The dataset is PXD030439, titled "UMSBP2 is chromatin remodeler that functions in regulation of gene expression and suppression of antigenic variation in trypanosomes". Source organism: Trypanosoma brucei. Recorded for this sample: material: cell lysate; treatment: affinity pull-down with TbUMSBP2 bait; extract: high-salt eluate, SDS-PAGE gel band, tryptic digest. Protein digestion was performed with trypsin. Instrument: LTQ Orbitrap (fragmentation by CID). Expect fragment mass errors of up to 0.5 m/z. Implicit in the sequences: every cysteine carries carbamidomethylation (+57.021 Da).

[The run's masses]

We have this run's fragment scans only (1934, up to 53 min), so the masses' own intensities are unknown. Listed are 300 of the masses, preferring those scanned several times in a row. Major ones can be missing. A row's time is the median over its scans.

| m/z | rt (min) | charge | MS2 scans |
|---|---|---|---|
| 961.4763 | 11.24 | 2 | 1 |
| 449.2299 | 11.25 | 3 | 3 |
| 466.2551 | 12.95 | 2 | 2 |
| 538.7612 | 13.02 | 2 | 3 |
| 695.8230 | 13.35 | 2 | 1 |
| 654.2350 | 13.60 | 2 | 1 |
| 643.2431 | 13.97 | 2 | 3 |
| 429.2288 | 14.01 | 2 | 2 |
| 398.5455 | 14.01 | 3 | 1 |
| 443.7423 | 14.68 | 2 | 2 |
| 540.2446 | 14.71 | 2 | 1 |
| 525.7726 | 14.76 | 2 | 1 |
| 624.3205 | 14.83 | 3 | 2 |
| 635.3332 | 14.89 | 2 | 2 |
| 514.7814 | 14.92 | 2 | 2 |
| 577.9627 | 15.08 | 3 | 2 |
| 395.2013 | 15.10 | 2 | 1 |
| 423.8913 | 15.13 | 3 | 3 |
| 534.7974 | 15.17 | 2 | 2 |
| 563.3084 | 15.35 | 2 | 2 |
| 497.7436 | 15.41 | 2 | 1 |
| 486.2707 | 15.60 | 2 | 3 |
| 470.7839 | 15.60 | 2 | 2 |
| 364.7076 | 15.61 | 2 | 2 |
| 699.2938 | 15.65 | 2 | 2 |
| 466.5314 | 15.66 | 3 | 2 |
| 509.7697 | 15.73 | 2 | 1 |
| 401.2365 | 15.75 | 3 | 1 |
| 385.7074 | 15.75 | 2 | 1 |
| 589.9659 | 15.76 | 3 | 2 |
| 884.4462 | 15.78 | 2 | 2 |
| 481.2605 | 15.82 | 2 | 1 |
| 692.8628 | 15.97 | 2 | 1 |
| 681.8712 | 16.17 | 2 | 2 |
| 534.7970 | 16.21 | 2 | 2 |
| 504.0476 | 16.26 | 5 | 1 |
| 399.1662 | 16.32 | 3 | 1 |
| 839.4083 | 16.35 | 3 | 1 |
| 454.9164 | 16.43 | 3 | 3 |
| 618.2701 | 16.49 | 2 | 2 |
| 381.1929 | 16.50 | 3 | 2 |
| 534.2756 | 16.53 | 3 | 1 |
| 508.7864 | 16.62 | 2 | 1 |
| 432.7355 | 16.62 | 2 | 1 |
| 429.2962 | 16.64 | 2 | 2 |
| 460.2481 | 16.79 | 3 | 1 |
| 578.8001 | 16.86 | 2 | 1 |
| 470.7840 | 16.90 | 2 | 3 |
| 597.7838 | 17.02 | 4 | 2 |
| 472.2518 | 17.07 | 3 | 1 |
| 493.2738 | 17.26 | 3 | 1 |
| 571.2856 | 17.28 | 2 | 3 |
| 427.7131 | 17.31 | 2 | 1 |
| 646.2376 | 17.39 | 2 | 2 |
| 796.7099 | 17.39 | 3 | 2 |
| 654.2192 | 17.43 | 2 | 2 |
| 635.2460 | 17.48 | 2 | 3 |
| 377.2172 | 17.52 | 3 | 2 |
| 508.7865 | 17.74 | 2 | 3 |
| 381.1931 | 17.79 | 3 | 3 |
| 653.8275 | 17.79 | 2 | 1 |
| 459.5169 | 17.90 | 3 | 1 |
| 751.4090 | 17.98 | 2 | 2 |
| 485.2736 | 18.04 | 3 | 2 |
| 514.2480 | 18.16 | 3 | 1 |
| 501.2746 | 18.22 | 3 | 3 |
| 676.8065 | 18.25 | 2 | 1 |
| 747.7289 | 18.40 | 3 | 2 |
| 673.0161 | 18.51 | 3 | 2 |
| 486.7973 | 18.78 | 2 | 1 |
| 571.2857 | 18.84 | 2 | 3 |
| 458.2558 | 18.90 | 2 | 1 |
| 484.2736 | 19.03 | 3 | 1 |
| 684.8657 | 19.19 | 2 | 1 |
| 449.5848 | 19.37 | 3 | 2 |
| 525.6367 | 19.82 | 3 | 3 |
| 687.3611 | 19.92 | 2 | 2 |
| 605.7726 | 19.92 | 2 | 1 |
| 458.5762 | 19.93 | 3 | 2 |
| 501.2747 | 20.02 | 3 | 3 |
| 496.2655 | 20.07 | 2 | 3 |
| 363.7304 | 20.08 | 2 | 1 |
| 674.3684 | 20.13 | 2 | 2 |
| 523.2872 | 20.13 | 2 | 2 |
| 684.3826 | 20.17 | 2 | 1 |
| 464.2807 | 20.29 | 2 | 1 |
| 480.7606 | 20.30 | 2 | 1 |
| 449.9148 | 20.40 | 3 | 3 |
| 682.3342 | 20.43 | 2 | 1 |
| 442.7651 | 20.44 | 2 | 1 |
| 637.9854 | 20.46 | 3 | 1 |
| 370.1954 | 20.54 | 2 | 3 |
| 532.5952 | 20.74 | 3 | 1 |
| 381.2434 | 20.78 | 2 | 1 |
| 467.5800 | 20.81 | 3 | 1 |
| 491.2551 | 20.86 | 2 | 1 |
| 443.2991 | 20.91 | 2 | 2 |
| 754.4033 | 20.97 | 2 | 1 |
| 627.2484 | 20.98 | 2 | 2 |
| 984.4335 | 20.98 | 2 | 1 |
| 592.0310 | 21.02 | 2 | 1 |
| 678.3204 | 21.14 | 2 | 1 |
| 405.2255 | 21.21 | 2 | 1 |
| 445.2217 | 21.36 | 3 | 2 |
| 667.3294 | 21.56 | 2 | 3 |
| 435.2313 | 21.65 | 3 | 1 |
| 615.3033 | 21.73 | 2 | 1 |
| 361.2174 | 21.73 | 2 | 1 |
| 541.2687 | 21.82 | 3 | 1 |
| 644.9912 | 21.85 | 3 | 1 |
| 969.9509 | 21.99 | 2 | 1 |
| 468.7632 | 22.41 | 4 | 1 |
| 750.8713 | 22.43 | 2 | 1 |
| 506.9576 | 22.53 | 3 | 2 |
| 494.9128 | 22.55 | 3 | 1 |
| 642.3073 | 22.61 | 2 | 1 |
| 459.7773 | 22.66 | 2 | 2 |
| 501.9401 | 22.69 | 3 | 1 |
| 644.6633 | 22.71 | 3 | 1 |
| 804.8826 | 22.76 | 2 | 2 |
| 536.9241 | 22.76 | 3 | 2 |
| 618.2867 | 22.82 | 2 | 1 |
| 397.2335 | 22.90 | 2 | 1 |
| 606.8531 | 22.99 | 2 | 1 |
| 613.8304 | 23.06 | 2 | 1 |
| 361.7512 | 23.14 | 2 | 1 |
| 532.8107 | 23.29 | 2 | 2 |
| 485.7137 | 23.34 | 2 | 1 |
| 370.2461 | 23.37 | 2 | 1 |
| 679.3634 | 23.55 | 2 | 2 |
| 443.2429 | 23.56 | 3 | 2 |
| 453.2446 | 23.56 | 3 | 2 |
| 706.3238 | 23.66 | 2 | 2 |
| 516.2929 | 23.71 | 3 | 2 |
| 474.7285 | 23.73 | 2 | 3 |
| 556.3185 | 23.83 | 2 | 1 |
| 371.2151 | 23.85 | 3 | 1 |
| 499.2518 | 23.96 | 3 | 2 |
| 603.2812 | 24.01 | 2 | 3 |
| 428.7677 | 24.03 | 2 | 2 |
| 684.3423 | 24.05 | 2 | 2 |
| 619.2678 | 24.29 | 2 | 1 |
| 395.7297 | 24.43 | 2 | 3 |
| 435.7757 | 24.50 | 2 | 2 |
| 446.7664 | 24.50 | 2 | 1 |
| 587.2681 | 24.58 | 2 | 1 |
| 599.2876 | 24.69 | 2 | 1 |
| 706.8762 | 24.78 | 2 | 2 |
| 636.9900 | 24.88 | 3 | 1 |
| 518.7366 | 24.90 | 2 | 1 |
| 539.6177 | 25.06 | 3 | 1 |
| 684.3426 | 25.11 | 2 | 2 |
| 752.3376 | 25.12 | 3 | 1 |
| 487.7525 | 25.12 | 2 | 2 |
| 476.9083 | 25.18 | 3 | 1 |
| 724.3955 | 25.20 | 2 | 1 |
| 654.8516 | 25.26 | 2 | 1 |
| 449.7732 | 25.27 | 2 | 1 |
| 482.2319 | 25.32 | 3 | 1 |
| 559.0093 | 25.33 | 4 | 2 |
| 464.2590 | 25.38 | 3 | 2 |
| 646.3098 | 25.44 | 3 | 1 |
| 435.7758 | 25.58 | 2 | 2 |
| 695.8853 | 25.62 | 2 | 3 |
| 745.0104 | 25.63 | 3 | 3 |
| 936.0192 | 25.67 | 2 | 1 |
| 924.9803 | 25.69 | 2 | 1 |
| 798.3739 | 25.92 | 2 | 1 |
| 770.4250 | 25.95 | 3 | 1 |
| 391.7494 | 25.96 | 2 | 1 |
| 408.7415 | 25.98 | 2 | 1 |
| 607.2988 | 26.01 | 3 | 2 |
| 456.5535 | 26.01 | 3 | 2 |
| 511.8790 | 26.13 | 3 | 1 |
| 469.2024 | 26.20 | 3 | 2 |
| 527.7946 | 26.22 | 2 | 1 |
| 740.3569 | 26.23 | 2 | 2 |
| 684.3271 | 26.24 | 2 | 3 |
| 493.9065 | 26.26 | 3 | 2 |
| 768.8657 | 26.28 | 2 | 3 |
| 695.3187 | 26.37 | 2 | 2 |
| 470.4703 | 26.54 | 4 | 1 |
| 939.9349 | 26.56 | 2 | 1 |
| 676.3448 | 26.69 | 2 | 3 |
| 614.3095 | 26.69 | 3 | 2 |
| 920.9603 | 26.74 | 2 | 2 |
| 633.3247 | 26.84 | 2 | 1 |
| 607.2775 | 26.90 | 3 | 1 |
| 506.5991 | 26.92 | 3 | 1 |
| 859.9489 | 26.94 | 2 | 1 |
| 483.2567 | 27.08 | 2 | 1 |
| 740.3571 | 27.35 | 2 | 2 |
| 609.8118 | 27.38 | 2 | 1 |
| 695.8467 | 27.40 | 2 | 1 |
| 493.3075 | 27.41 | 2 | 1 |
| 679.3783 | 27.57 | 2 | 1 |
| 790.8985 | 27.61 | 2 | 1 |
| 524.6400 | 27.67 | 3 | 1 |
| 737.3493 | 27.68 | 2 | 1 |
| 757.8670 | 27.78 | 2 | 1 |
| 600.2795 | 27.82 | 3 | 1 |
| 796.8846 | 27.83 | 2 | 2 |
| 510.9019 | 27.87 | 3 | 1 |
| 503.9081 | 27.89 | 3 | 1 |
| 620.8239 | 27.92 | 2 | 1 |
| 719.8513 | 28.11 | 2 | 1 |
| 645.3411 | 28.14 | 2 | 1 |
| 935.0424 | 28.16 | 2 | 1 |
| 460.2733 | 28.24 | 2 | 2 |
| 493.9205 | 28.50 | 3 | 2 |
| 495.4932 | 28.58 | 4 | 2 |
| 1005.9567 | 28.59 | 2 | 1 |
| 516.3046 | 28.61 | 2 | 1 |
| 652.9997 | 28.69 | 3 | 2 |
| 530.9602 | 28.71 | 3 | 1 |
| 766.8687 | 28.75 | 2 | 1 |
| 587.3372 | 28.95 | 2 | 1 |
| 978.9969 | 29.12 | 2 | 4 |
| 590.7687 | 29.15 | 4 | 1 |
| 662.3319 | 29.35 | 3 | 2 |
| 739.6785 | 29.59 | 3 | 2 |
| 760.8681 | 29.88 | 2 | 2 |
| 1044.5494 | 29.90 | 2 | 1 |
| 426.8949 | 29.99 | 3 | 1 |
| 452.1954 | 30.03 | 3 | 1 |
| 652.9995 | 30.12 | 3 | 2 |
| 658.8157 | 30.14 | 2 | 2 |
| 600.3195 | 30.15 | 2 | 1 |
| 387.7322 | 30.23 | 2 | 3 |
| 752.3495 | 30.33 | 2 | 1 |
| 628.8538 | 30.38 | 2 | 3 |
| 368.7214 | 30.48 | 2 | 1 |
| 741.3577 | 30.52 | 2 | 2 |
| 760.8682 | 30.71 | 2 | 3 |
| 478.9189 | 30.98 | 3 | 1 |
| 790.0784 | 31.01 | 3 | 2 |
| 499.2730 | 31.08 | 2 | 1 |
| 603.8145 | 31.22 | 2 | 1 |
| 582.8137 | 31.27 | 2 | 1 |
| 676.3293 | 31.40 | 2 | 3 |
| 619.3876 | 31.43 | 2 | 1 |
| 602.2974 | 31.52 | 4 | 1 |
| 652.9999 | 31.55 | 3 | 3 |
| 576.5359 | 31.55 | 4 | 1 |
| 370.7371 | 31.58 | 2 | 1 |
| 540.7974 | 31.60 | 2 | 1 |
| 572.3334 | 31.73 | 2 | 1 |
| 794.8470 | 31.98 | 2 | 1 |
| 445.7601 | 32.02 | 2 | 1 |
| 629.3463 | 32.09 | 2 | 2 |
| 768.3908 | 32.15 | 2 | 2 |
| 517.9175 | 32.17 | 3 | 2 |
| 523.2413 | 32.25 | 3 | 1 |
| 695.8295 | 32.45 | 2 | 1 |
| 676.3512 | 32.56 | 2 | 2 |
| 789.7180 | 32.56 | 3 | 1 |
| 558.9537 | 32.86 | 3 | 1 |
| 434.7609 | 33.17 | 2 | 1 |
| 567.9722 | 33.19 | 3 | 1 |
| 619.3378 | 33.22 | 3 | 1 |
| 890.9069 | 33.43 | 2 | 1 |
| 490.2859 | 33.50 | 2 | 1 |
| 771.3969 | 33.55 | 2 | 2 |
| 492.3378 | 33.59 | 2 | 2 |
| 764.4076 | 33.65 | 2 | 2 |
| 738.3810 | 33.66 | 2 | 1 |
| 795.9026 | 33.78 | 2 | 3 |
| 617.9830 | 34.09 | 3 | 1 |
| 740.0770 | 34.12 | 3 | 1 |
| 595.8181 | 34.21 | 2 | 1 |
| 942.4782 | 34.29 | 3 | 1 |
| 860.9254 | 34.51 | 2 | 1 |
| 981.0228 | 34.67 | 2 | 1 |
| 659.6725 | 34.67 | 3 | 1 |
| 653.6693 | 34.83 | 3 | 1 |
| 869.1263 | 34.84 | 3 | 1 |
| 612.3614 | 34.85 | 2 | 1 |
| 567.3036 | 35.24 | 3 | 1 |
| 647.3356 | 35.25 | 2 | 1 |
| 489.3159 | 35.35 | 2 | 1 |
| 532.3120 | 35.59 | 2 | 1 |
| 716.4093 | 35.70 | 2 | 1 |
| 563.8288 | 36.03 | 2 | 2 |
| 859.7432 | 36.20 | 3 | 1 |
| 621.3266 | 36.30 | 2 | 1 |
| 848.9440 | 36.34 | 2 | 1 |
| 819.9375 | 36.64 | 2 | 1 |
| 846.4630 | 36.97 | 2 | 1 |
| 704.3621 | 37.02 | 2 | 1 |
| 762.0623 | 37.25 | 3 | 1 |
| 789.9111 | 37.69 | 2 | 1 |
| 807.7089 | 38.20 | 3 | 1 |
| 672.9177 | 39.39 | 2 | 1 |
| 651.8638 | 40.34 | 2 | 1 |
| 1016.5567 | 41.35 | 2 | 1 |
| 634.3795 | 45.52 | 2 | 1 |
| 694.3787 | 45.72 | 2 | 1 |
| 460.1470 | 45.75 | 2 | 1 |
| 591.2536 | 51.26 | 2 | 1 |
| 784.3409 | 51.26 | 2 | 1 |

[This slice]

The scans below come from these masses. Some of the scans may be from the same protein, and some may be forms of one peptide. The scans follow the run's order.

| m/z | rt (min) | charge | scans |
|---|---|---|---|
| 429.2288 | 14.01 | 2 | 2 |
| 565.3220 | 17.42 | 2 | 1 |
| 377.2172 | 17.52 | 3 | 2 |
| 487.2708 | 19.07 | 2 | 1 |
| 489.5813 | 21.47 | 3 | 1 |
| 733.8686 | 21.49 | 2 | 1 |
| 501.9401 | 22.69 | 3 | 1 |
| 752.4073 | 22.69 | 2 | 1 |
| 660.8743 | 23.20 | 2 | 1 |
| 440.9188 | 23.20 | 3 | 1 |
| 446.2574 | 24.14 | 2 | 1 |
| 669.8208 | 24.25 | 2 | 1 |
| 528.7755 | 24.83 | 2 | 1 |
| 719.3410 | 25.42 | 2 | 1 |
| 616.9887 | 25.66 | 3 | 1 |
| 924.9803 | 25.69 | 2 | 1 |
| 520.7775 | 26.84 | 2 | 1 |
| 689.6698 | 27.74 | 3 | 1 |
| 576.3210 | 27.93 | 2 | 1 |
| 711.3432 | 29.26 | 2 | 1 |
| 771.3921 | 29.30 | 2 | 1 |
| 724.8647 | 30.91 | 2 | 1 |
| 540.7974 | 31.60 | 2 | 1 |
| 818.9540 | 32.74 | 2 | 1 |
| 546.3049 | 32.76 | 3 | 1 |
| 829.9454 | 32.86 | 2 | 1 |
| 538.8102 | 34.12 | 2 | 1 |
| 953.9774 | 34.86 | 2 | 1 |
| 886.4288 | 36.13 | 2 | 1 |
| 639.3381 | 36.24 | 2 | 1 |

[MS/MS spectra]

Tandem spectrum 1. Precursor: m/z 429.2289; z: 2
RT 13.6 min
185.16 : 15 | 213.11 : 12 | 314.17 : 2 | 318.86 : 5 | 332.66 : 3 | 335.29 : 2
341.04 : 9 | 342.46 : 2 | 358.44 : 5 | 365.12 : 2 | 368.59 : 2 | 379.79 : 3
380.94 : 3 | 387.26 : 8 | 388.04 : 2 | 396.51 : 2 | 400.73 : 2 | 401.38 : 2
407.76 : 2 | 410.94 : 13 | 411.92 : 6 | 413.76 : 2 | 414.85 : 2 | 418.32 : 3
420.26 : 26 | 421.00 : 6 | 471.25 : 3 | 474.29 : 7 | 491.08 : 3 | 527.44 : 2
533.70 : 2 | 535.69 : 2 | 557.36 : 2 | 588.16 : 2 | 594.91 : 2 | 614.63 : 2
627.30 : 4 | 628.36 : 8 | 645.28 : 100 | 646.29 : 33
Proposed sequence: VIGNSPDR [80%] or VLGNSPDR [20%]
Assignments for the leading candidate: 645.28 y(6); 646.29 y(6)+i; 420.26 p-H2O^2; 185.16 a(2); 213.11 b(2); 387.26 y(3); 628.36 y(6)-NH3; 474.29 y(4); 627.30 y(6)-H2O; 379.79 y(7)^2; 471.25 b(5)

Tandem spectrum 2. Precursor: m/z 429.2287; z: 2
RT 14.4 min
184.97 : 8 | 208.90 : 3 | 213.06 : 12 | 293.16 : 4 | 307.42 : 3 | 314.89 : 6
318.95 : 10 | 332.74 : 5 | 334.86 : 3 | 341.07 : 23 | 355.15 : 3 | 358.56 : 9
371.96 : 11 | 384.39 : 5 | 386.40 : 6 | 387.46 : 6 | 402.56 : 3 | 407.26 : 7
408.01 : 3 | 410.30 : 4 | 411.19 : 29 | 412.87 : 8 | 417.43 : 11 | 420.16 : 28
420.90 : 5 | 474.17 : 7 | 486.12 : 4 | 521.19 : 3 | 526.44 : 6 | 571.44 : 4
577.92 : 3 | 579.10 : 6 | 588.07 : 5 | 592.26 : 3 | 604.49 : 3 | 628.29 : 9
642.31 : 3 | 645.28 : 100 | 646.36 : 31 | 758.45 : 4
Proposed sequence: VIGNSPDR [80%] or VLGNSPDR [20%]
Assignments for the leading candidate: 645.28 y(6); 646.36 y(6)+i; 420.16 p-H2O^2; 213.06 b(2); 628.29 y(6)-NH3; 184.97 a(2); 474.17 y(4); 384.39 b(4); 758.45 y(7)

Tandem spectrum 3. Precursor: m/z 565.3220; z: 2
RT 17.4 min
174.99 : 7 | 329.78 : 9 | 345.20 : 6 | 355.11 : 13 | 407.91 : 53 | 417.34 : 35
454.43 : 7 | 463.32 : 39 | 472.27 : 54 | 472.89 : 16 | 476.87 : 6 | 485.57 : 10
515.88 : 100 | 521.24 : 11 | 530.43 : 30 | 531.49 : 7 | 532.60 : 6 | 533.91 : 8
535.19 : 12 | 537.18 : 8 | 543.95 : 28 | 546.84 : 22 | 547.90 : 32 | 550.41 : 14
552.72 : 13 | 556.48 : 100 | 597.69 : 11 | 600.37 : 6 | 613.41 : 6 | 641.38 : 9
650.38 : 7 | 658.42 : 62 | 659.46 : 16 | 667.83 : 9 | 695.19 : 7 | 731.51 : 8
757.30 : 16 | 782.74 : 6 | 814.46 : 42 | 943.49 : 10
Proposed sequence: VSEGVQLGGKR [99%]
Assignments: 515.88 y(10)^2; 556.48 p-H2O^2; 658.42 y(6); 472.27 b(5); 407.91 y(8)^2; 814.46 y(8); 417.34 y(4); 530.43 y(5); 659.46 y(6)+i; 757.30 y(7); 355.11 b(4)-H2O; 943.49 y(9); 329.78 y(6)^2; 641.38 y(6)-NH3; 695.19 b(7)-H2O; 174.99 y(1); 454.43 b(5)-H2O; 531.49 y(5)+i; 345.20 a(4); 600.37 b(6)

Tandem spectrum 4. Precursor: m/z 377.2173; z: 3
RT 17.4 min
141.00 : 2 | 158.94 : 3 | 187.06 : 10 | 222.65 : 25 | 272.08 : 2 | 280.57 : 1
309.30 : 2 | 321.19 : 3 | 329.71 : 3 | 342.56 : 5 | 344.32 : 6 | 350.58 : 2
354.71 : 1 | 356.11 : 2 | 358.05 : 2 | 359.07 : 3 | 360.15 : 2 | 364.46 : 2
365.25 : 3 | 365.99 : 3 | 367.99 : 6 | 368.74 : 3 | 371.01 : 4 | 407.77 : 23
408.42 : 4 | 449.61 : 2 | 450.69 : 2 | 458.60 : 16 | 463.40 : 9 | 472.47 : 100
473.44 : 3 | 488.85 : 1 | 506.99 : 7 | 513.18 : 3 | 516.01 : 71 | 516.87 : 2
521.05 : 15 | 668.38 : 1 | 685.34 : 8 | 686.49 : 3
The same neutral mass as scan 3, in a different charge state and at about the same time. The peaks in common include scan 3's y(6)^2, y(8)^2 and y(10)^2.
Proposed sequence: VSEGVQLGGKR [85%] or another sequence or form [15%]
Assignments: 472.47 y(9)^2; 516.01 y(10)^2; 407.77 y(8)^2; 187.06 b(2); 463.40 y(9)-H2O^2; 329.71 y(6)^2

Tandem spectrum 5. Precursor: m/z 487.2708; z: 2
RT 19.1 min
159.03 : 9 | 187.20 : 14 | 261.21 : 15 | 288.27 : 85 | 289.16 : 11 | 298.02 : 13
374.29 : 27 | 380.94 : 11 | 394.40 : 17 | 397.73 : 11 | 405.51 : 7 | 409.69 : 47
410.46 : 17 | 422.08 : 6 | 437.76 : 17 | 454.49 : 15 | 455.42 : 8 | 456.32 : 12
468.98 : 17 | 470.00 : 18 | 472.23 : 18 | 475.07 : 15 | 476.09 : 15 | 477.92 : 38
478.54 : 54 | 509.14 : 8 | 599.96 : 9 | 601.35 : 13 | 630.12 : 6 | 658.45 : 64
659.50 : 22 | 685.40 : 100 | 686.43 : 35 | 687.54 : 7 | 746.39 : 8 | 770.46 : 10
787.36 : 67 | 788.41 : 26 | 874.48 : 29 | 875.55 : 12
Against scan 3, this peptide measures about 156.10 Da lighter. The peaks in common include that scan's b(5). Shifted by that mass: that scan's y(4) to 261.21 (y(3) here), y(5) to 374.29 (y(4) here), y(7) to 601.35 (y(6) here), y(8) to 658.45 (y(7) here), y(9) to 787.36 (y(8) here).
Proposed sequence: VSEGVQLGGK [99%]
Assignments: 288.27 a(3); 787.36 y(8); 658.45 y(7); 478.54 p-H2O^2; 874.48 y(9); 374.29 y(4); 788.41 y(8)+i; 659.50 y(7)+i; 472.23 b(5); 437.76 y(9)^2; 394.40 y(8)^2; 261.21 y(3); 187.20 b(2); 601.35 y(6); 875.55 y(9)+i; 770.46 b(8)

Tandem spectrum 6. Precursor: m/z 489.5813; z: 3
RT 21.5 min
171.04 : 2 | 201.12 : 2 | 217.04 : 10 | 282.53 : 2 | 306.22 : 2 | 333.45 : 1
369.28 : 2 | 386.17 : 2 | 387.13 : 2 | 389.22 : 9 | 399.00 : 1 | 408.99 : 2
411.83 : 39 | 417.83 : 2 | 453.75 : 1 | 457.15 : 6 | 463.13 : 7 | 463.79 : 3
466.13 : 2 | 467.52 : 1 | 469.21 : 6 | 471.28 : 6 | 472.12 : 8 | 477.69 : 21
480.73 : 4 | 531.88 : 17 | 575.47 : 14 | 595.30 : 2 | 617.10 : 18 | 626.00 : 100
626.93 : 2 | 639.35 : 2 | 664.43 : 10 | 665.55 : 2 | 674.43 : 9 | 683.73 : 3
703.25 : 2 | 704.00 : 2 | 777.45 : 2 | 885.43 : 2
Proposed sequence: TDTSGVNVEGGFRK [90%]
Assignments: 626.00 y(12)^2; 411.83 y(12)-H2O^3; 617.10 y(12)-H2O^2; 531.88 y(10)^2; 575.47 y(11)^2; 217.04 b(2); 674.43 y(13)-H2O^2; 472.12 b(10)-H2O^2 or b(10)-NH3^2; 480.73 b(10)^2; 683.73 y(13)^2

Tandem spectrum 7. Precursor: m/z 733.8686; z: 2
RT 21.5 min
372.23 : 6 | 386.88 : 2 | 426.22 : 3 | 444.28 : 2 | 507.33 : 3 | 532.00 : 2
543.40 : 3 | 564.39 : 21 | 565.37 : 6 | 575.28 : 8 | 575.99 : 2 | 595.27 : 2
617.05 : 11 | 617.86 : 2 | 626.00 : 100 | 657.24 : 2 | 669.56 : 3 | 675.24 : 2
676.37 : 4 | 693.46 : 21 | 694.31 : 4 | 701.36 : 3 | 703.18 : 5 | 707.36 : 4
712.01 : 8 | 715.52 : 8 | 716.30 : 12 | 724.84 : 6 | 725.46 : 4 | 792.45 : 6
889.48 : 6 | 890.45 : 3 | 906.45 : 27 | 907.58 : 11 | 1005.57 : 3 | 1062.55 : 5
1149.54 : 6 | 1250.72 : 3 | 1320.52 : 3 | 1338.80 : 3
The same neutral mass as scan 6, in a different charge state and at about the same time. Recurring here: that scan's y(10)^2, y(11)^2 and y(12)^2.
Proposed sequence: TDTSGVNVEGGFRK [99%]
Assignments: 626.00 y(12)^2; 906.45 y(8); 564.39 y(5); 693.46 y(6); 907.58 y(8)+i; 617.05 y(12)-H2O^2; 575.28 y(11)^2; 565.37 y(5)+i; 792.45 y(7); 889.48 y(8)-NH3; 724.84 p-H2O^2; 1149.54 y(11); 1062.55 y(10); 676.37 y(6)-NH3; 694.31 y(6)+i; 507.33 y(4); 1320.52 b(13); 1250.72 y(12); 890.45 y(8)-NH3+i; 1005.57 y(9); 657.24 b(7)-H2O; 675.24 b(7); 532.00 y(10)^2; 444.28 b(5)-H2O

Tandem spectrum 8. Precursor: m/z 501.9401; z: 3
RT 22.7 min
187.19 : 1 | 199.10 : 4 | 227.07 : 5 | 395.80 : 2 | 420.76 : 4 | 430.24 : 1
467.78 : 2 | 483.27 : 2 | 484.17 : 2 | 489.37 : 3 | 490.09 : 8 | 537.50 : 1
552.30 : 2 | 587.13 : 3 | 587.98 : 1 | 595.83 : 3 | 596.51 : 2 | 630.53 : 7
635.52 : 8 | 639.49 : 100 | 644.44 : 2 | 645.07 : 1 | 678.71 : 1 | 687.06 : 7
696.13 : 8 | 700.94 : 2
Proposed sequence: ILSSAIEGSDKVER [90%]
Assignments: 639.49 y(12)^2; 696.13 y(13)^2; 227.07 b(2); 199.10 a(2); 595.83 y(11)^2; 395.80 y(7)^2

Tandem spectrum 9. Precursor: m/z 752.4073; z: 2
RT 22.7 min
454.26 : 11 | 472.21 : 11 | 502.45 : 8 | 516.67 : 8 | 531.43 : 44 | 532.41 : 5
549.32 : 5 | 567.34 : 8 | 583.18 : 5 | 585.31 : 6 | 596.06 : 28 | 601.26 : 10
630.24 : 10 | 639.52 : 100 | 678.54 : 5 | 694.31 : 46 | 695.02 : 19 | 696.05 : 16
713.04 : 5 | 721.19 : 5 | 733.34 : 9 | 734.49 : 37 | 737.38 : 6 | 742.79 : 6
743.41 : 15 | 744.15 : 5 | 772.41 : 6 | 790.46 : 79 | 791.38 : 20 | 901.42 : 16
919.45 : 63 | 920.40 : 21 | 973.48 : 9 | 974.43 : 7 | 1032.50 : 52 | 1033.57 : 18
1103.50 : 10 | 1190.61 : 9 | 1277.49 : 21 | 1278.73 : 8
Proposed sequence: ILSSAIEGSDKVER [99%]
Assignments: 639.52 y(12)^2; 790.46 y(7); 919.45 y(8); 1032.50 y(9); 531.43 y(4); 596.06 y(11)^2; 1277.49 y(12); 920.40 y(8)+i; 791.38 y(7)+i; 1033.57 y(9)+i; 901.42 y(8)-H2O; 743.41 p-H2O^2; 472.21 b(5); 454.26 b(5)-H2O; 1103.50 y(10); 733.34 y(6); 1190.61 y(11); 973.48 b(10); 516.67 y(9)^2; 567.34 b(6)-H2O; 585.31 b(6); 772.41 y(7)-H2O; 532.41 y(4)+i

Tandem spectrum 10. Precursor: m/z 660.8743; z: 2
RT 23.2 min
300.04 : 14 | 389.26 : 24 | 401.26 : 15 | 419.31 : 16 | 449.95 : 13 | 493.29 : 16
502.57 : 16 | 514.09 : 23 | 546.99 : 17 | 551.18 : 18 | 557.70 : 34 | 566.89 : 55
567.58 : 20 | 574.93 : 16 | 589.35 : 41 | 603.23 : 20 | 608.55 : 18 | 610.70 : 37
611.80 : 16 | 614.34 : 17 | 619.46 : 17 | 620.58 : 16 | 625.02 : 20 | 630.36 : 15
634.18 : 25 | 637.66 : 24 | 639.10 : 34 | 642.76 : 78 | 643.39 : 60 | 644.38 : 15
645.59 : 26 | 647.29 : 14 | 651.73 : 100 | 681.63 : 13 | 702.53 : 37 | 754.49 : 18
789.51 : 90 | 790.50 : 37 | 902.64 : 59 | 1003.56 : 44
Proposed sequence: TSETLSLTVGGKK [99%]
Assignments: 651.73 p-H2O^2; 789.51 y(8); 902.64 y(9); 566.89 y(11)^2; 1003.56 y(10); 589.35 y(6); 790.50 y(8)+i; 610.70 y(12)^2; 702.53 y(7); 389.26 y(4); 502.57 y(10)^2; 419.31 b(4); 401.26 b(4)-H2O; 300.04 b(3)-H2O

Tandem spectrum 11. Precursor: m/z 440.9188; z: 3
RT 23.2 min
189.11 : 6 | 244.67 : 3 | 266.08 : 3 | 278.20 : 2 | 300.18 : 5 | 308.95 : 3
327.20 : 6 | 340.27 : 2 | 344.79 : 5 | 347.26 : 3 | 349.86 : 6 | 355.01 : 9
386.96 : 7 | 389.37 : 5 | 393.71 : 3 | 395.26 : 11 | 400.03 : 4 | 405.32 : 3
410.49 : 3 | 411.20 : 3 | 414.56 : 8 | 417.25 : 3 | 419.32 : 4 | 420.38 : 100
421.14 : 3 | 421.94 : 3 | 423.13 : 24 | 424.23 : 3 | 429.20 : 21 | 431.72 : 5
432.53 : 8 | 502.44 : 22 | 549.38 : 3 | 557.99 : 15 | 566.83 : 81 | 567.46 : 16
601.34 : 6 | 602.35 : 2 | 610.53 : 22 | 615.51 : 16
The same neutral mass as scan 10, at another charge and at about the same time. The peaks in common include that scan's b(4), y(4), y(10)^2, y(11)^2 and y(12)^2.
Proposed sequence: TSETLSLTVGGKK [99%]
Assignments: 566.83 y(11)^2; 610.53 y(12)^2; 502.44 y(10)^2; 557.99 y(11)-H2O^2; 395.26 y(8)^2; 189.11 b(2); 389.37 y(4); 300.18 b(3)-H2O; 419.32 b(4)

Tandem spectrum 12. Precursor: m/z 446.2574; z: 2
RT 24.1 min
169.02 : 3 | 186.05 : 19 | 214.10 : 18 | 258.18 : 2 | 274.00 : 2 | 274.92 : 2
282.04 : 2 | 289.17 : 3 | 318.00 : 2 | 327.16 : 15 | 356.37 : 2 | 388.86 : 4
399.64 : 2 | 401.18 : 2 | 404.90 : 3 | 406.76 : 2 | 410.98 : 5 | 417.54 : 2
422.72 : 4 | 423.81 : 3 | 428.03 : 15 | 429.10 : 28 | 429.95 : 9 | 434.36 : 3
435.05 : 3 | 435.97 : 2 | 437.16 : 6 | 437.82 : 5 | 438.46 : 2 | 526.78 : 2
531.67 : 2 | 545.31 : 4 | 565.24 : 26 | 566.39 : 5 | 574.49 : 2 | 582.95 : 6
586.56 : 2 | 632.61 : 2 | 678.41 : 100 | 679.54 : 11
Proposed sequence: NVLLYNR [65%] or another sequence or form [35%]
Assignments: 678.41 y(5); 565.24 y(4); 186.05 a(2); 214.10 b(2); 327.16 b(3); 679.54 y(5)+i; 566.39 y(4)+i; 289.17 y(2)

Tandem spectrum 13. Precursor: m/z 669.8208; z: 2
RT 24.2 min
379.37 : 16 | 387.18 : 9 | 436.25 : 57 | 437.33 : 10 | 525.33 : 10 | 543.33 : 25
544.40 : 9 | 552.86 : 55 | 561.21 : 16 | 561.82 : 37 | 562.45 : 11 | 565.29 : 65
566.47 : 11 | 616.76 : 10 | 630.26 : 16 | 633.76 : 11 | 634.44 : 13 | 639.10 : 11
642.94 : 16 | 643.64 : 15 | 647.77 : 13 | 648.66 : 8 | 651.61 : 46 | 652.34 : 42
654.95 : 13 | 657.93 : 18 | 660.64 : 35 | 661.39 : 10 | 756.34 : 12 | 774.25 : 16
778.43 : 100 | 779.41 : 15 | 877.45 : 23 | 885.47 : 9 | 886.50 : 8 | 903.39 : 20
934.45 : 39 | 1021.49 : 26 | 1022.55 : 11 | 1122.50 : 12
Against scan 7, this peptide measures about 128.10 Da lighter. Shifted by that mass: that scan's y(5) to 436.25 (y(4) here), y(6) to 565.29 (y(5) here), y(8) to 778.43 (y(7) here), y(9) to 877.45 (y(8) here), y(10) to 934.45 (y(9) here).
Proposed sequence: TDTSGVNVEGGFR [99%]
Assignments: 778.43 y(7); 565.29 y(5); 436.25 y(4); 934.45 y(9); 561.82 y(11)^2; 660.64 p-H2O^2; 1021.49 y(10); 543.33 b(6)-H2O; 877.45 y(8); 903.39 b(9); 561.21 b(6); 774.25 b(8); 779.41 y(7)+i; 756.34 b(8)-H2O; 1122.50 y(11); 566.47 y(5)+i; 1022.55 y(10)+i; 437.33 y(4)+i; 544.40 b(6)-H2O+i; 885.47 b(9)-H2O; 387.18 b(4)-H2O

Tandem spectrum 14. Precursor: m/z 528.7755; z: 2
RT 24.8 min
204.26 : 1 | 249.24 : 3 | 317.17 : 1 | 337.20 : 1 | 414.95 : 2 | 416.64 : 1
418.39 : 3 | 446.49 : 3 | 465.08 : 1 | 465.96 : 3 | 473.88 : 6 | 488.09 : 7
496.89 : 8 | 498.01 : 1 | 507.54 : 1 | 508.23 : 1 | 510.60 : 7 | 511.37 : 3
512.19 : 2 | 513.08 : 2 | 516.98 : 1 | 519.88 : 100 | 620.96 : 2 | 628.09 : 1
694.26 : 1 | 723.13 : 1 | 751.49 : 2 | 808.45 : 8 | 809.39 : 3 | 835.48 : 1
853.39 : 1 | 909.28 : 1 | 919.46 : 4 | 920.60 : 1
Proposed sequence: M[+15.9949]TGGYITLGK [99%]
Assignments: 519.88 p-H2O^2; 808.45 y(8); 809.39 y(8)+i; 446.49 y(9)-H2O^2; 418.39 y(4); 249.24 b(2)

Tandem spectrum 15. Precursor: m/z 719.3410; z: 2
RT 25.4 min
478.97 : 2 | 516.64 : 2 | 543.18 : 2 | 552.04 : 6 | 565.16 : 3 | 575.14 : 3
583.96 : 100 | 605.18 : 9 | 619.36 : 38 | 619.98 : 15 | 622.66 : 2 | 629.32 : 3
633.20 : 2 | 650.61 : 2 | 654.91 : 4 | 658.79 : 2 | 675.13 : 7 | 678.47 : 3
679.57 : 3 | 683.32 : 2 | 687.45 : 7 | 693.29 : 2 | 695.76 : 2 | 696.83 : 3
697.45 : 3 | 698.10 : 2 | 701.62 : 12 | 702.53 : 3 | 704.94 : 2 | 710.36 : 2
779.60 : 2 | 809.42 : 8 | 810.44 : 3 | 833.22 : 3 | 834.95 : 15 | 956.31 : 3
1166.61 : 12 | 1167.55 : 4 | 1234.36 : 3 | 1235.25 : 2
Proposed sequence: AEAPLM[+15.9949]GFSNAEGK [99%]
Assignments: 583.96 y(11)^2; 619.36 y(12)^2; 1166.61 y(11); 605.18 y(6); 809.42 y(8); 1167.55 y(11)+i; 810.44 y(8)+i; 629.32 b(6); 956.31 y(9); 833.22 b(8); 1234.36 b(12); 1235.25 b(12)+i; 710.36 p-H2O^2

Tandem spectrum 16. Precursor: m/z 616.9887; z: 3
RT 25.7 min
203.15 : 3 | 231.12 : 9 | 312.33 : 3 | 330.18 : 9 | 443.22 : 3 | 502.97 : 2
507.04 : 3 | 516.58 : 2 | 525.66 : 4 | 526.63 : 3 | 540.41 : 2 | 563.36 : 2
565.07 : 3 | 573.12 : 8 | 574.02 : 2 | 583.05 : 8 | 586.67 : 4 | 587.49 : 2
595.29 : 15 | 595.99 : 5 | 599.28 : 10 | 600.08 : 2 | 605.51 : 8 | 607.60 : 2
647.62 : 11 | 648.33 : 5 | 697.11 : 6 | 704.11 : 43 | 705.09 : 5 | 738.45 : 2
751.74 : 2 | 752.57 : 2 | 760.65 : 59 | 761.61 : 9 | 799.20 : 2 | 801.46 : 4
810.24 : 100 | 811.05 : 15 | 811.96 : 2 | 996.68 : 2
Proposed sequence: TEVIIENGRVDPTYSR [99%]
Assignments: 810.24 y(14)^2; 760.65 y(13)^2; 704.11 y(12)^2; 647.62 y(11)^2; 330.18 b(3); 231.12 b(2); 583.05 y(10)^2; 525.66 y(9)^2; 203.15 a(2); 443.22 b(4); 507.04 b(9)^2; 738.45 y(6)

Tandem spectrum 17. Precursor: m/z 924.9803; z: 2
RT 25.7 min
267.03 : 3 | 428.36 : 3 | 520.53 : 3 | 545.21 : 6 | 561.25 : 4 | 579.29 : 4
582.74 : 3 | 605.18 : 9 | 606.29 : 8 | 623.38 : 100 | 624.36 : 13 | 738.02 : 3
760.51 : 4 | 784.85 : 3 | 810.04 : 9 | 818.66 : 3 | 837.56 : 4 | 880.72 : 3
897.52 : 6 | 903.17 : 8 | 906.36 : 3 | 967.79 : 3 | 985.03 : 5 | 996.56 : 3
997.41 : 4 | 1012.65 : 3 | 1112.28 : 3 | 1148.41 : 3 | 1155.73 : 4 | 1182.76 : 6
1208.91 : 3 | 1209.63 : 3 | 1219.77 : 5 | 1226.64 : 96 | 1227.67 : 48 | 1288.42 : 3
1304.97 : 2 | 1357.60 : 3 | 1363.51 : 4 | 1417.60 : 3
Proposed sequence: TEVIIENGRVDPTYSR [90%]
Assignments: 623.38 y(5); 1226.64 b(11); 1227.67 b(11)+i; 624.36 y(5)+i; 810.04 y(14)^2; 605.18 y(5)-H2O or b(11)-H2O^2; 837.56 y(7); 760.51 y(13)^2; 1012.65 b(9); 1209.63 b(11)-NH3

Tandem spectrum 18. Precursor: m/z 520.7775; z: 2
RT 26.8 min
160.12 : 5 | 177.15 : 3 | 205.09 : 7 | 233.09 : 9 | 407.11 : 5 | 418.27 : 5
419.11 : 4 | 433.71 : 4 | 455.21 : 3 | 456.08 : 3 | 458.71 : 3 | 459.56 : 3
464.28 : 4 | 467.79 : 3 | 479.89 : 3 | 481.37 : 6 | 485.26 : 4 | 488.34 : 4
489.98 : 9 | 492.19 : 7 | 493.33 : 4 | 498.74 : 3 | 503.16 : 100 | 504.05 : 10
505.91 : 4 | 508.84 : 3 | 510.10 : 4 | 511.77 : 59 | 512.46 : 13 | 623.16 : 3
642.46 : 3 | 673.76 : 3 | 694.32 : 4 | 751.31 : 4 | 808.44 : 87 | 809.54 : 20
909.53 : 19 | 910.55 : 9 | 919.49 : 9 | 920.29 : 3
Compared with scan 14, this peptide measures about 16.00 Da lighter. Shared peaks include that scan's y(4) and y(8). Moved by the same mass: that scan's b(2) to 233.09.
Proposed sequence: MTGGYITLGK [99%]
Assignments: 808.44 y(8); 511.77 p-H2O^2; 809.54 y(8)+i; 909.53 y(9); 233.09 b(2); 910.55 y(9)+i; 205.09 a(2); 492.19 b(5)-H2O; 418.27 y(4); 694.32 y(6); 510.10 b(5); 455.21 y(9)^2; 623.16 b(6)

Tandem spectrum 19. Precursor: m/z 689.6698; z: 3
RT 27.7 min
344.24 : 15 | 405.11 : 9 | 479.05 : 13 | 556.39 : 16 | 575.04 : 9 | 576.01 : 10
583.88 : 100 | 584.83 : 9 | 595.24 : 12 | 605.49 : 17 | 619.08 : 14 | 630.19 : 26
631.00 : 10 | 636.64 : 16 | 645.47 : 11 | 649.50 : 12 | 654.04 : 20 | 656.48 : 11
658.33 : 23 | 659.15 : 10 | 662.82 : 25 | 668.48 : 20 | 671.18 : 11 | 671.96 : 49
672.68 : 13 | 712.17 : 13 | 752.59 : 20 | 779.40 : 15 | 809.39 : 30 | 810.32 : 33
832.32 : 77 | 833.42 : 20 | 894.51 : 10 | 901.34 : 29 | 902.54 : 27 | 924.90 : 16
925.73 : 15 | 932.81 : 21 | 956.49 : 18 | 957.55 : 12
Compared with scan 15, the neutral mass is about 629.32 Da heavier. Shared peaks include that scan's y(6), y(8), y(9) and y(11)^2.
Proposed sequence: FAGEPKAEAPLM[+15.9949]GFSNAEGK [99%]
Assignments: 583.88 y(11)^2; 832.32 y(16)^2 or b(16)^2; 809.39 y(8); 901.34 b(9); 630.19 b(12)^2 or b(6); 658.33 b(13)^2; 932.81 b(18)^2; 752.59 y(7); 956.49 y(9); 605.49 y(6); 924.90 y(18)^2; 556.39 b(11)^2; 957.55 y(9)+i; 649.50 b(13)-H2O^2

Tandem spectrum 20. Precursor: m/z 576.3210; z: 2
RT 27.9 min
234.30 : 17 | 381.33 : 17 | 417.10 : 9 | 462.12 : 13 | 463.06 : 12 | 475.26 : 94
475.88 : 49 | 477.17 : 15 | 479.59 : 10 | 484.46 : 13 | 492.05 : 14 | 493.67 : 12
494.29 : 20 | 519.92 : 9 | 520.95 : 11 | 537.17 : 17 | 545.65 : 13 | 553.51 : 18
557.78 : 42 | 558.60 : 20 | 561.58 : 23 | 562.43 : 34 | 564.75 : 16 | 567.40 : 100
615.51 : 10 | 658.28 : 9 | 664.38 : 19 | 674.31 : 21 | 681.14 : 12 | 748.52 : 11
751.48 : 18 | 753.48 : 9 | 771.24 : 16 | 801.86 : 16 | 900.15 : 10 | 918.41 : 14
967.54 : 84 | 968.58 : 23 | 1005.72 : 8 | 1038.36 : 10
Proposed sequence: IASESAVLFSK [99%]
Assignments: 567.40 p-H2O^2; 475.26 y(9)-H2O^2; 967.54 y(9); 968.58 y(9)+i; 494.29 y(4); 664.38 y(6); 751.48 y(7); 381.33 y(3); 234.30 y(2); 771.24 b(8); 918.41 b(9); 484.46 y(9)^2; 1038.36 y(10); 658.28 b(7); 753.48 b(8)-H2O; 519.92 y(10)^2; 1005.72 b(10)

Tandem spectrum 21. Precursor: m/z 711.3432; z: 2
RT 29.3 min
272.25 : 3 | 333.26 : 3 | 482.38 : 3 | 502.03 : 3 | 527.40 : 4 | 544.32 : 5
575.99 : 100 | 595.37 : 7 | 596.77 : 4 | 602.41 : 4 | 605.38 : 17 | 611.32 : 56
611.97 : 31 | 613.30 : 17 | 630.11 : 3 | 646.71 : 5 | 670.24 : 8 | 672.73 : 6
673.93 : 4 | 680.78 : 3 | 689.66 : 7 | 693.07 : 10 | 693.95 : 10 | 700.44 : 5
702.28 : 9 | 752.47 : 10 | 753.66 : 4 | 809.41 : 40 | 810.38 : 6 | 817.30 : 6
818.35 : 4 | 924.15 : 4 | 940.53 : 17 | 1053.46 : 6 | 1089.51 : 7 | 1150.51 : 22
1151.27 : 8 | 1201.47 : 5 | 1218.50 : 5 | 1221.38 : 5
Compared with scan 15, this peptide measures about 16.00 Da lighter. The peaks in common include scan 15's y(6) and y(8). Shifted by that mass: scan 15's b(6) to 613.30, b(8) to 817.30, b(12) to 1218.50, y(9) to 940.53, y(11) to 1150.51.
Proposed sequence: AEAPLMGFSNAEGK [99%]
Assignments: 575.99 y(11)^2; 611.32 y(12)^2; 809.41 y(8); 1150.51 y(11); 940.53 y(9); 613.30 b(6); 605.38 y(6); 752.47 y(7); 702.28 p-H2O^2; 670.24 b(7); 595.37 b(6)-H2O; 1089.51 b(11); 817.30 b(8); 810.38 y(8)+i; 1053.46 y(10); 1201.47 b(12)-NH3; 1221.38 y(12); 1218.50 b(12); 753.66 y(7)+i; 527.40 y(10)^2; 818.35 b(8)+i; 482.38 b(5); 333.26 y(3); 272.25 b(3)

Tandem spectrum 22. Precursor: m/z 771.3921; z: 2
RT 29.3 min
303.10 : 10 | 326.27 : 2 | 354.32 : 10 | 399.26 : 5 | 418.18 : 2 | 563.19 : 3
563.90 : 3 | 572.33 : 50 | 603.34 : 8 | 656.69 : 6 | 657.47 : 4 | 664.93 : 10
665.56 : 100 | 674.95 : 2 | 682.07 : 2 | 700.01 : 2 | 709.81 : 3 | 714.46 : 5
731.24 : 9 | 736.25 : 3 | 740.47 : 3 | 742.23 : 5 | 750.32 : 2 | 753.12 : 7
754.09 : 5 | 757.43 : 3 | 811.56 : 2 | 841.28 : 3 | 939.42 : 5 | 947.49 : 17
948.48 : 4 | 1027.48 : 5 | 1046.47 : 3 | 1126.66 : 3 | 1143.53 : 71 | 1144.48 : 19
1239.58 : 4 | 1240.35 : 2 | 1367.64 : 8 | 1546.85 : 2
Proposed sequence: VLWPVSEQGQDQR [99%]
Assignments: 665.56 y(11)^2; 1143.53 y(10); 572.33 y(10)^2; 1144.48 y(10)+i; 947.49 y(8); 303.10 y(2); 731.24 y(6); 603.34 y(5); 1367.64 b(12); 399.26 b(3); 939.42 b(8); 948.48 y(8)+i; 1239.58 b(11); 1046.47 y(9); 811.56 b(7); 418.18 y(3)

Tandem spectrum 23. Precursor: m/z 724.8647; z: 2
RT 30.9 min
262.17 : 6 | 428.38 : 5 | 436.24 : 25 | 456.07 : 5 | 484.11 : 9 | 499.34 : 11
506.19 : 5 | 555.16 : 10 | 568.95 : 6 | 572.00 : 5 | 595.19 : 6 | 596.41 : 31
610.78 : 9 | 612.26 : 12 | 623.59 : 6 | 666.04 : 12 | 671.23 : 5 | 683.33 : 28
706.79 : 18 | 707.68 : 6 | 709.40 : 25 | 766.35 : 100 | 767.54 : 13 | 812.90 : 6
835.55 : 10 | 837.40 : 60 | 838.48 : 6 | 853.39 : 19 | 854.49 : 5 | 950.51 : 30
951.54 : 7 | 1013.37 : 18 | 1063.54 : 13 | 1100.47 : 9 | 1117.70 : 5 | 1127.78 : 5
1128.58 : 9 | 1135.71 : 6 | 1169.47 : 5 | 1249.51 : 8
Proposed sequence: AQDALLAGLCSSSR [99%]
Assignments: 766.35 y(7); 837.40 y(8); 596.41 y(5); 950.51 y(9); 683.33 b(7); 709.40 y(6); 436.24 y(4); 853.39 b(9); 1013.37 b(10); 1063.54 y(10); 767.54 y(7)+i; 612.26 b(6); 499.34 b(5); 835.55 b(9)-H2O; 1100.47 b(11); 1249.51 y(12); 951.54 y(9)+i; 838.48 y(8)+i; 262.17 y(2); 595.19 b(6)-NH3; 854.49 b(9)+i; 1169.47 b(12)-H2O; 1117.70 y(11)-NH3

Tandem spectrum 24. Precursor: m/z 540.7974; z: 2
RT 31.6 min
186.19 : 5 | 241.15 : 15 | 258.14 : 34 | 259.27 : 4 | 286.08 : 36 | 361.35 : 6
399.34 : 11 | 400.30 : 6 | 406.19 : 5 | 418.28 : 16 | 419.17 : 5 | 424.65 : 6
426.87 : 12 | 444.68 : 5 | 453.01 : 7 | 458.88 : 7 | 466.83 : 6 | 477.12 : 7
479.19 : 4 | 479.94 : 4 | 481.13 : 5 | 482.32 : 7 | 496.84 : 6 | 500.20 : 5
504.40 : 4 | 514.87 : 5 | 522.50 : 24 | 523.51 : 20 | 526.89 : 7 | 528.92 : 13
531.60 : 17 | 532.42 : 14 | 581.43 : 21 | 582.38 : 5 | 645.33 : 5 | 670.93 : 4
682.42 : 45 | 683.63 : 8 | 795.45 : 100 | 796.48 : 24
Proposed sequence: WVLTYGSVR [99%]
Assignments: 795.45 y(7); 682.42 y(6); 286.08 b(2); 258.14 a(2); 796.48 y(7)+i; 581.43 y(5); 531.60 p-H2O^2; 418.28 y(4); 399.34 b(3); 482.32 b(4)-H2O; 361.35 y(3); 582.38 y(5)+i; 419.17 y(4)+i; 645.33 b(5)-H2O; 500.20 b(4)

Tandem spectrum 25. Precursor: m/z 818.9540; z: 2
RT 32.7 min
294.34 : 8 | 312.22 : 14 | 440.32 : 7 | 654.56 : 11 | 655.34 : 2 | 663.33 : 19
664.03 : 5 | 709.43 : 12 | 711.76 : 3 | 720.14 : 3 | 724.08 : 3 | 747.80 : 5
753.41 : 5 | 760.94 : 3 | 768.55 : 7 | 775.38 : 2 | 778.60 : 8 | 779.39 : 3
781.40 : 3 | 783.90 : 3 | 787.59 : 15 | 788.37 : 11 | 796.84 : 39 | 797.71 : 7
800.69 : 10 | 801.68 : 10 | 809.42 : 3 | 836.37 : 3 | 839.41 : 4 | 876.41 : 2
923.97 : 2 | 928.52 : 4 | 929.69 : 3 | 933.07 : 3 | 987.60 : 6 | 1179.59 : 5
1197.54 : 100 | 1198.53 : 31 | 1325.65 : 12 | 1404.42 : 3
Proposed sequence: TPLKPLYDFTVAGSK [90%]
Assignments: 1197.54 y(11); 1198.53 y(11)+i; 663.33 y(12)^2; 312.22 b(3); 1325.65 y(12); 709.43 y(7); 654.56 y(12)-H2O^2; 294.34 b(3)-H2O; 440.32 b(4); 768.55 y(14)^2; 987.60 y(9); 1179.59 y(11)-H2O; 928.52 b(8); 720.14 y(13)^2

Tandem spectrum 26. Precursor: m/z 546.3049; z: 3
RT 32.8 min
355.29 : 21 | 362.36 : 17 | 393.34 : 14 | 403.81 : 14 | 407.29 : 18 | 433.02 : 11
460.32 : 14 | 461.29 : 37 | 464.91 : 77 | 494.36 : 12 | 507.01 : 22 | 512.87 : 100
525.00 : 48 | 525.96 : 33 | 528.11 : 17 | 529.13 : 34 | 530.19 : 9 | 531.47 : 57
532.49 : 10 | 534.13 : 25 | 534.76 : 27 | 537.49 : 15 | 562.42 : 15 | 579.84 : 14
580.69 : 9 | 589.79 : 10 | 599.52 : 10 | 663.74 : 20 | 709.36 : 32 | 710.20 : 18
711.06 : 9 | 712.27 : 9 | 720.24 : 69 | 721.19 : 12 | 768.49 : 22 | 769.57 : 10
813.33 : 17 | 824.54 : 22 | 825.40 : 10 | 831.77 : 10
The same neutral mass as scan 25, in a different charge state and at about the same time. Recurring here: that scan's y(7), y(12)^2, y(13)^2 and y(14)^2.
Proposed sequence: TPLKPLYDFTVAGSK [99%]
Assignments: 512.87 y(14)^3; 464.91 b(8)^2; 720.24 y(13)^2; 461.29 y(5); 709.36 y(7); 768.49 y(14)^2; 824.54 y(8); 355.29 y(7)^2; 663.74 y(12)^2; 710.20 y(7)+i; 407.29 b(7)^2; 362.36 y(4); 537.49 b(5); 562.42 y(6); 494.36 y(9)^2; 599.52 y(11)^2; 825.40 y(8)+i

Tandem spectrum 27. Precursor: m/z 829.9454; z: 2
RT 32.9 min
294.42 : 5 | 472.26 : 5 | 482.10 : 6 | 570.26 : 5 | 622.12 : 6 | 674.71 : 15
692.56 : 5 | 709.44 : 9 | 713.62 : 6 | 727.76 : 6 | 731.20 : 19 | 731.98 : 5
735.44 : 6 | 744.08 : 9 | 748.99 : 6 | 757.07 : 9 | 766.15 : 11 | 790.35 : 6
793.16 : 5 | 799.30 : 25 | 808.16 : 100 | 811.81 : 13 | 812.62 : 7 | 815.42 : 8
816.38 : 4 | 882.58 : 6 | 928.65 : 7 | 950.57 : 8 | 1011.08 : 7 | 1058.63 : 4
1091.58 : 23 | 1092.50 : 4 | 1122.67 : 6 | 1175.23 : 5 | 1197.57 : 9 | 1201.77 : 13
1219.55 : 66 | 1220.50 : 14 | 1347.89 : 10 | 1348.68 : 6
Relative to scan 25, the neutral mass is about 21.98 Da heavier. The peaks in common include that scan's y(7). Moved by the same mass, divided by the ion's charge: that scan's b(8) to 950.57, y(11) to 1219.55, y(12) to 1347.89, y(12)^2 to 674.71, y(13)^2 to 731.20.
Proposed sequence: TPLKPLYDFTVAGSK, carrying a sodium ion in place of a proton (+21.982 Da) at an undetermined site [90%]
Assignments: 1219.55 y(11); 731.20 y(13)^2; 674.71 y(12)^2; 1220.50 y(11)+i; 1201.77 y(11)-H2O; 1347.89 y(12); 757.07 b(14)^2; 709.44 y(7); 950.57 b(8); 713.62 b(13)^2; 1122.67 y(10); 692.56 y(7)-NH3; 294.42 b(3)-H2O

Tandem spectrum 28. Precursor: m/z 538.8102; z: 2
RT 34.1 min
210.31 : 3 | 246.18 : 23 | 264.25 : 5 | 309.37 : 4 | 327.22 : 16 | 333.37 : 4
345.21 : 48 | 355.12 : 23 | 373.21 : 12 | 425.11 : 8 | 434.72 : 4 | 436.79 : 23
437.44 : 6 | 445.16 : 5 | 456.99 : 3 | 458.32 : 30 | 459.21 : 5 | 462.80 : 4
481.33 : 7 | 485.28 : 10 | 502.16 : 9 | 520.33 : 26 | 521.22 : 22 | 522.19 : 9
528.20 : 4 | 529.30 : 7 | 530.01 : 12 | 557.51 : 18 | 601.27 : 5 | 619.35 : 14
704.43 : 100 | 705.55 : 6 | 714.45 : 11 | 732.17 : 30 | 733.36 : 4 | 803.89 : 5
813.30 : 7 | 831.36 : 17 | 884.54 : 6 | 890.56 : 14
Proposed sequence: ADSVFVLVAR [99%]
Assignments: 704.43 y(6); 345.21 y(3); 458.32 y(4); 520.33 b(5); 436.79 y(8)-H2O^2; 355.12 b(4)-H2O; 246.18 y(2); 557.51 y(5); 831.36 b(8); 327.22 y(3)-H2O; 890.56 y(8); 619.35 b(6); 530.01 p-H2O^2; 373.21 b(4); 714.45 b(7)-H2O; 502.16 b(5)-H2O; 884.54 b(9)-H2O; 705.55 y(6)+i; 601.27 b(6)-H2O; 459.21 y(4)+i

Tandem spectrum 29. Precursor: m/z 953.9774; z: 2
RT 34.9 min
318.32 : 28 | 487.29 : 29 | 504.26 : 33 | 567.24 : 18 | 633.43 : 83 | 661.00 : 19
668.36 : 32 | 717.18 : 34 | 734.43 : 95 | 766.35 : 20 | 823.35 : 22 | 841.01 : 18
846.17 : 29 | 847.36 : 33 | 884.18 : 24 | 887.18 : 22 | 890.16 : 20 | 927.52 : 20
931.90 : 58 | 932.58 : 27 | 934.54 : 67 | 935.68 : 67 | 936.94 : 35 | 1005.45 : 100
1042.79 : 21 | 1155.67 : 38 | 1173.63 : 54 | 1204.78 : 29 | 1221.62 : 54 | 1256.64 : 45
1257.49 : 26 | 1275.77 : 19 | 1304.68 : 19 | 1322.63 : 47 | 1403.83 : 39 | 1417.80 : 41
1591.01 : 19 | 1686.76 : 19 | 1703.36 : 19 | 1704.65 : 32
Proposed sequence: GETALLTSEASLTEWNGK [99%]
Assignments: 1005.45 y(9); 734.43 y(6); 633.43 y(5); 934.54 y(8); 1173.63 b(12); 1221.62 y(11); 1322.63 y(12); 1256.64 b(13)-H2O; 1403.83 b(14); 1155.67 b(12)-H2O; 847.36 y(7); 504.26 y(4); 668.36 b(7)-H2O; 487.29 y(4)-NH3; 318.32 y(3); 1257.49 b(13)-H2O+i; 1304.68 y(12)-H2O; 1686.76 b(16)-NH3; 567.24 b(6)-H2O

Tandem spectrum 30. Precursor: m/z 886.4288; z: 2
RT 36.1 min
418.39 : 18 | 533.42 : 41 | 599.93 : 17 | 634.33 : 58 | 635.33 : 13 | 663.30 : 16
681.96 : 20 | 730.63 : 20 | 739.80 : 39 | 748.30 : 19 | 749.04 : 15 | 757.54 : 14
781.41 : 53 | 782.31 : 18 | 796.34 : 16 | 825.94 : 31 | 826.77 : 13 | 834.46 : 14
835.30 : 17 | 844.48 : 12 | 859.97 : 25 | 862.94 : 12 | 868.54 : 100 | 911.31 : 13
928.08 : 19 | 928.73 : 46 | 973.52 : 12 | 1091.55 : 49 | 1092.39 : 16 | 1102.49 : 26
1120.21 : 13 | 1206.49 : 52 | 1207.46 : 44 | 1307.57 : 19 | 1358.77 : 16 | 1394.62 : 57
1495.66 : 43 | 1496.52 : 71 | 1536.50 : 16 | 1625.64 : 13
Proposed sequence: YLTSTDYFFTDTVAK [99%]
Assignments: 634.33 y(6); 1394.62 y(12); 781.41 y(7); 1206.49 y(10); 1091.55 y(9); 1207.46 y(10)+i; 1495.66 y(13); 533.42 y(5); 748.30 y(13)^2; 1307.57 y(11); 418.39 y(4); 782.31 y(7)+i; 663.30 b(6)-H2O; 1092.39 y(9)+i; 1625.64 b(14); 635.33 y(6)+i; 973.52 b(8)-H2O; 844.48 b(7)

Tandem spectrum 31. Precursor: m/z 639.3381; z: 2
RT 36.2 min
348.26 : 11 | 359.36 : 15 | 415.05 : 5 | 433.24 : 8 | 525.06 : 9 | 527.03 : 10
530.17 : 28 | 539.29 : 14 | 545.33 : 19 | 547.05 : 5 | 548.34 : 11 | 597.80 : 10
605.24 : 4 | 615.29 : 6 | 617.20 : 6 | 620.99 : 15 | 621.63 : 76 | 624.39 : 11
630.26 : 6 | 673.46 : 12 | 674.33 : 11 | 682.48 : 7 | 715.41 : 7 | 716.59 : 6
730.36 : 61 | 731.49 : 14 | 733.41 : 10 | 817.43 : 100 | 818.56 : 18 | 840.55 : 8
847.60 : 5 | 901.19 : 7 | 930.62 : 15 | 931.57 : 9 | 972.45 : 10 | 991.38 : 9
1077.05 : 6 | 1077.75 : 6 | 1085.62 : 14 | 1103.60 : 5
Proposed sequence: EAFLSGGAWALR [99%]
Assignments: 817.43 y(8); 730.36 y(7); 545.33 y(4); 818.56 y(8)+i; 359.36 y(3); 930.62 y(9); 731.49 y(7)+i; 1085.62 b(11)-H2O; 539.29 y(10)^2; 673.46 y(6); 548.34 b(5); 348.26 b(3); 733.41 b(8); 972.45 b(10)-H2O; 931.57 y(9)+i; 433.24 a(4); 715.41 b(8)-H2O; 1077.75 y(10); 1103.60 b(11); 605.24 b(6)

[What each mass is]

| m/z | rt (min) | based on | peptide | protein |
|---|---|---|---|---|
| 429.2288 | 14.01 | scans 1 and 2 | VIGNSPDR (I or L uncertain) | Tb07.25D22.110 |
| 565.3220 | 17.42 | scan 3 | VSEGVQLGGKR | Tb07.25D22.110 |
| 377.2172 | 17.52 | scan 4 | VSEGVQLGGKR | Tb07.25D22.110 |
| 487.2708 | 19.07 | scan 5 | VSEGVQLGGK | Tb07.25D22.110 |
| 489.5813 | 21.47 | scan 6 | TDTSGVNVEGGFRK | Tb07.25D22.110 |
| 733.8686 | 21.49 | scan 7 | TDTSGVNVEGGFRK | Tb07.25D22.110 |
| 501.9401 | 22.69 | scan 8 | ILSSAIEGSDKVER | Tb07.25D22.110 |
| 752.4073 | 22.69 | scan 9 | ILSSAIEGSDKVER | Tb07.25D22.110 |
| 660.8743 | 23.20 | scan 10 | TSETLSLTVGGKK | Tb07.25D22.110 |
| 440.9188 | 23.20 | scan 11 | TSETLSLTVGGKK | Tb07.25D22.110 |
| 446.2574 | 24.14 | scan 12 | NVLLYNR (uncertain) | Tb07.25D22.110, if the peptide is right |
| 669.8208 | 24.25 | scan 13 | TDTSGVNVEGGFR | Tb07.25D22.110 |
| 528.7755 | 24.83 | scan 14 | M[+15.9949]TGGYITLGK | Tb07.25D22.110 |
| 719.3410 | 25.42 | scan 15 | AEAPLM[+15.9949]GFSNAEGK | Tb07.25D22.110 |
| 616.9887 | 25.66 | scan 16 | TEVIIENGRVDPTYSR | Tb07.25D22.110 |
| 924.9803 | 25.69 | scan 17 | TEVIIENGRVDPTYSR | Tb07.25D22.110 |
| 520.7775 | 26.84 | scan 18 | MTGGYITLGK | Tb07.25D22.110 |
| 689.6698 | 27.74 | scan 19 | FAGEPKAEAPLM[+15.9949]GFSNAEGK | Tb07.25D22.110 |
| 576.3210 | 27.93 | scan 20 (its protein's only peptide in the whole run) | IASESAVLFSK | SAM-dependent MTase RsmB/NOP-type domain-containing protein (Q38AT8) (rests on one peptide) |
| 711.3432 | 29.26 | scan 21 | AEAPLMGFSNAEGK | Tb07.25D22.110 |
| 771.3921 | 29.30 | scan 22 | VLWPVSEQGQDQR | Tb07.25D22.110 |
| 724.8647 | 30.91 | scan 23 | AQDALLAGLCSSSR | Tb07.25D22.110 |
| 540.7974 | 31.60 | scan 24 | WVLTYGSVR | Tb07.25D22.110 |
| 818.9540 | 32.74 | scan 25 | TPLKPLYDFTVAGSK | Tb07.25D22.110 |
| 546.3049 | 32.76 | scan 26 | TPLKPLYDFTVAGSK | Tb07.25D22.110 |
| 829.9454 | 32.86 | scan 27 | TPLKPLYDFTVAGSK and a sodium ion in place of a proton (+21.982 Da), position not fixed by the fragments | Tb07.25D22.110 |
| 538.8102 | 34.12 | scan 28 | ADSVFVLVAR | Tb07.25D22.110 |
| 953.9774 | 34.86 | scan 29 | GETALLTSEASLTEWNGK | Tb07.25D22.110 |
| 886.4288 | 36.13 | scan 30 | YLTSTDYFFTDTVAK | Tb07.25D22.110 |
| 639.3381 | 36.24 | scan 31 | EAFLSGGAWALR | Tb07.25D22.110 |

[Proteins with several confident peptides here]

- Scans 1, 2, 3, 4, 5, 6, 7, 8, 9, 10, 11, 13, 14, 15, 16, 17, 18, 19, 21, 22, 23, 24, 25, 26, 27, 28, 29, 30 and 31: 19 peptides of Trans-sialidase (Tb07.25D22.110, Q57XJ2). These scans cover residues 40-51, 102-111, 114-127, 152-166, 177-192, 202-211, 258-272, 323-340, 347-360, 381-388, 503-516, 561-571, 575-587 and 603-644 of its 771 residues. Scan 12 may belong here too.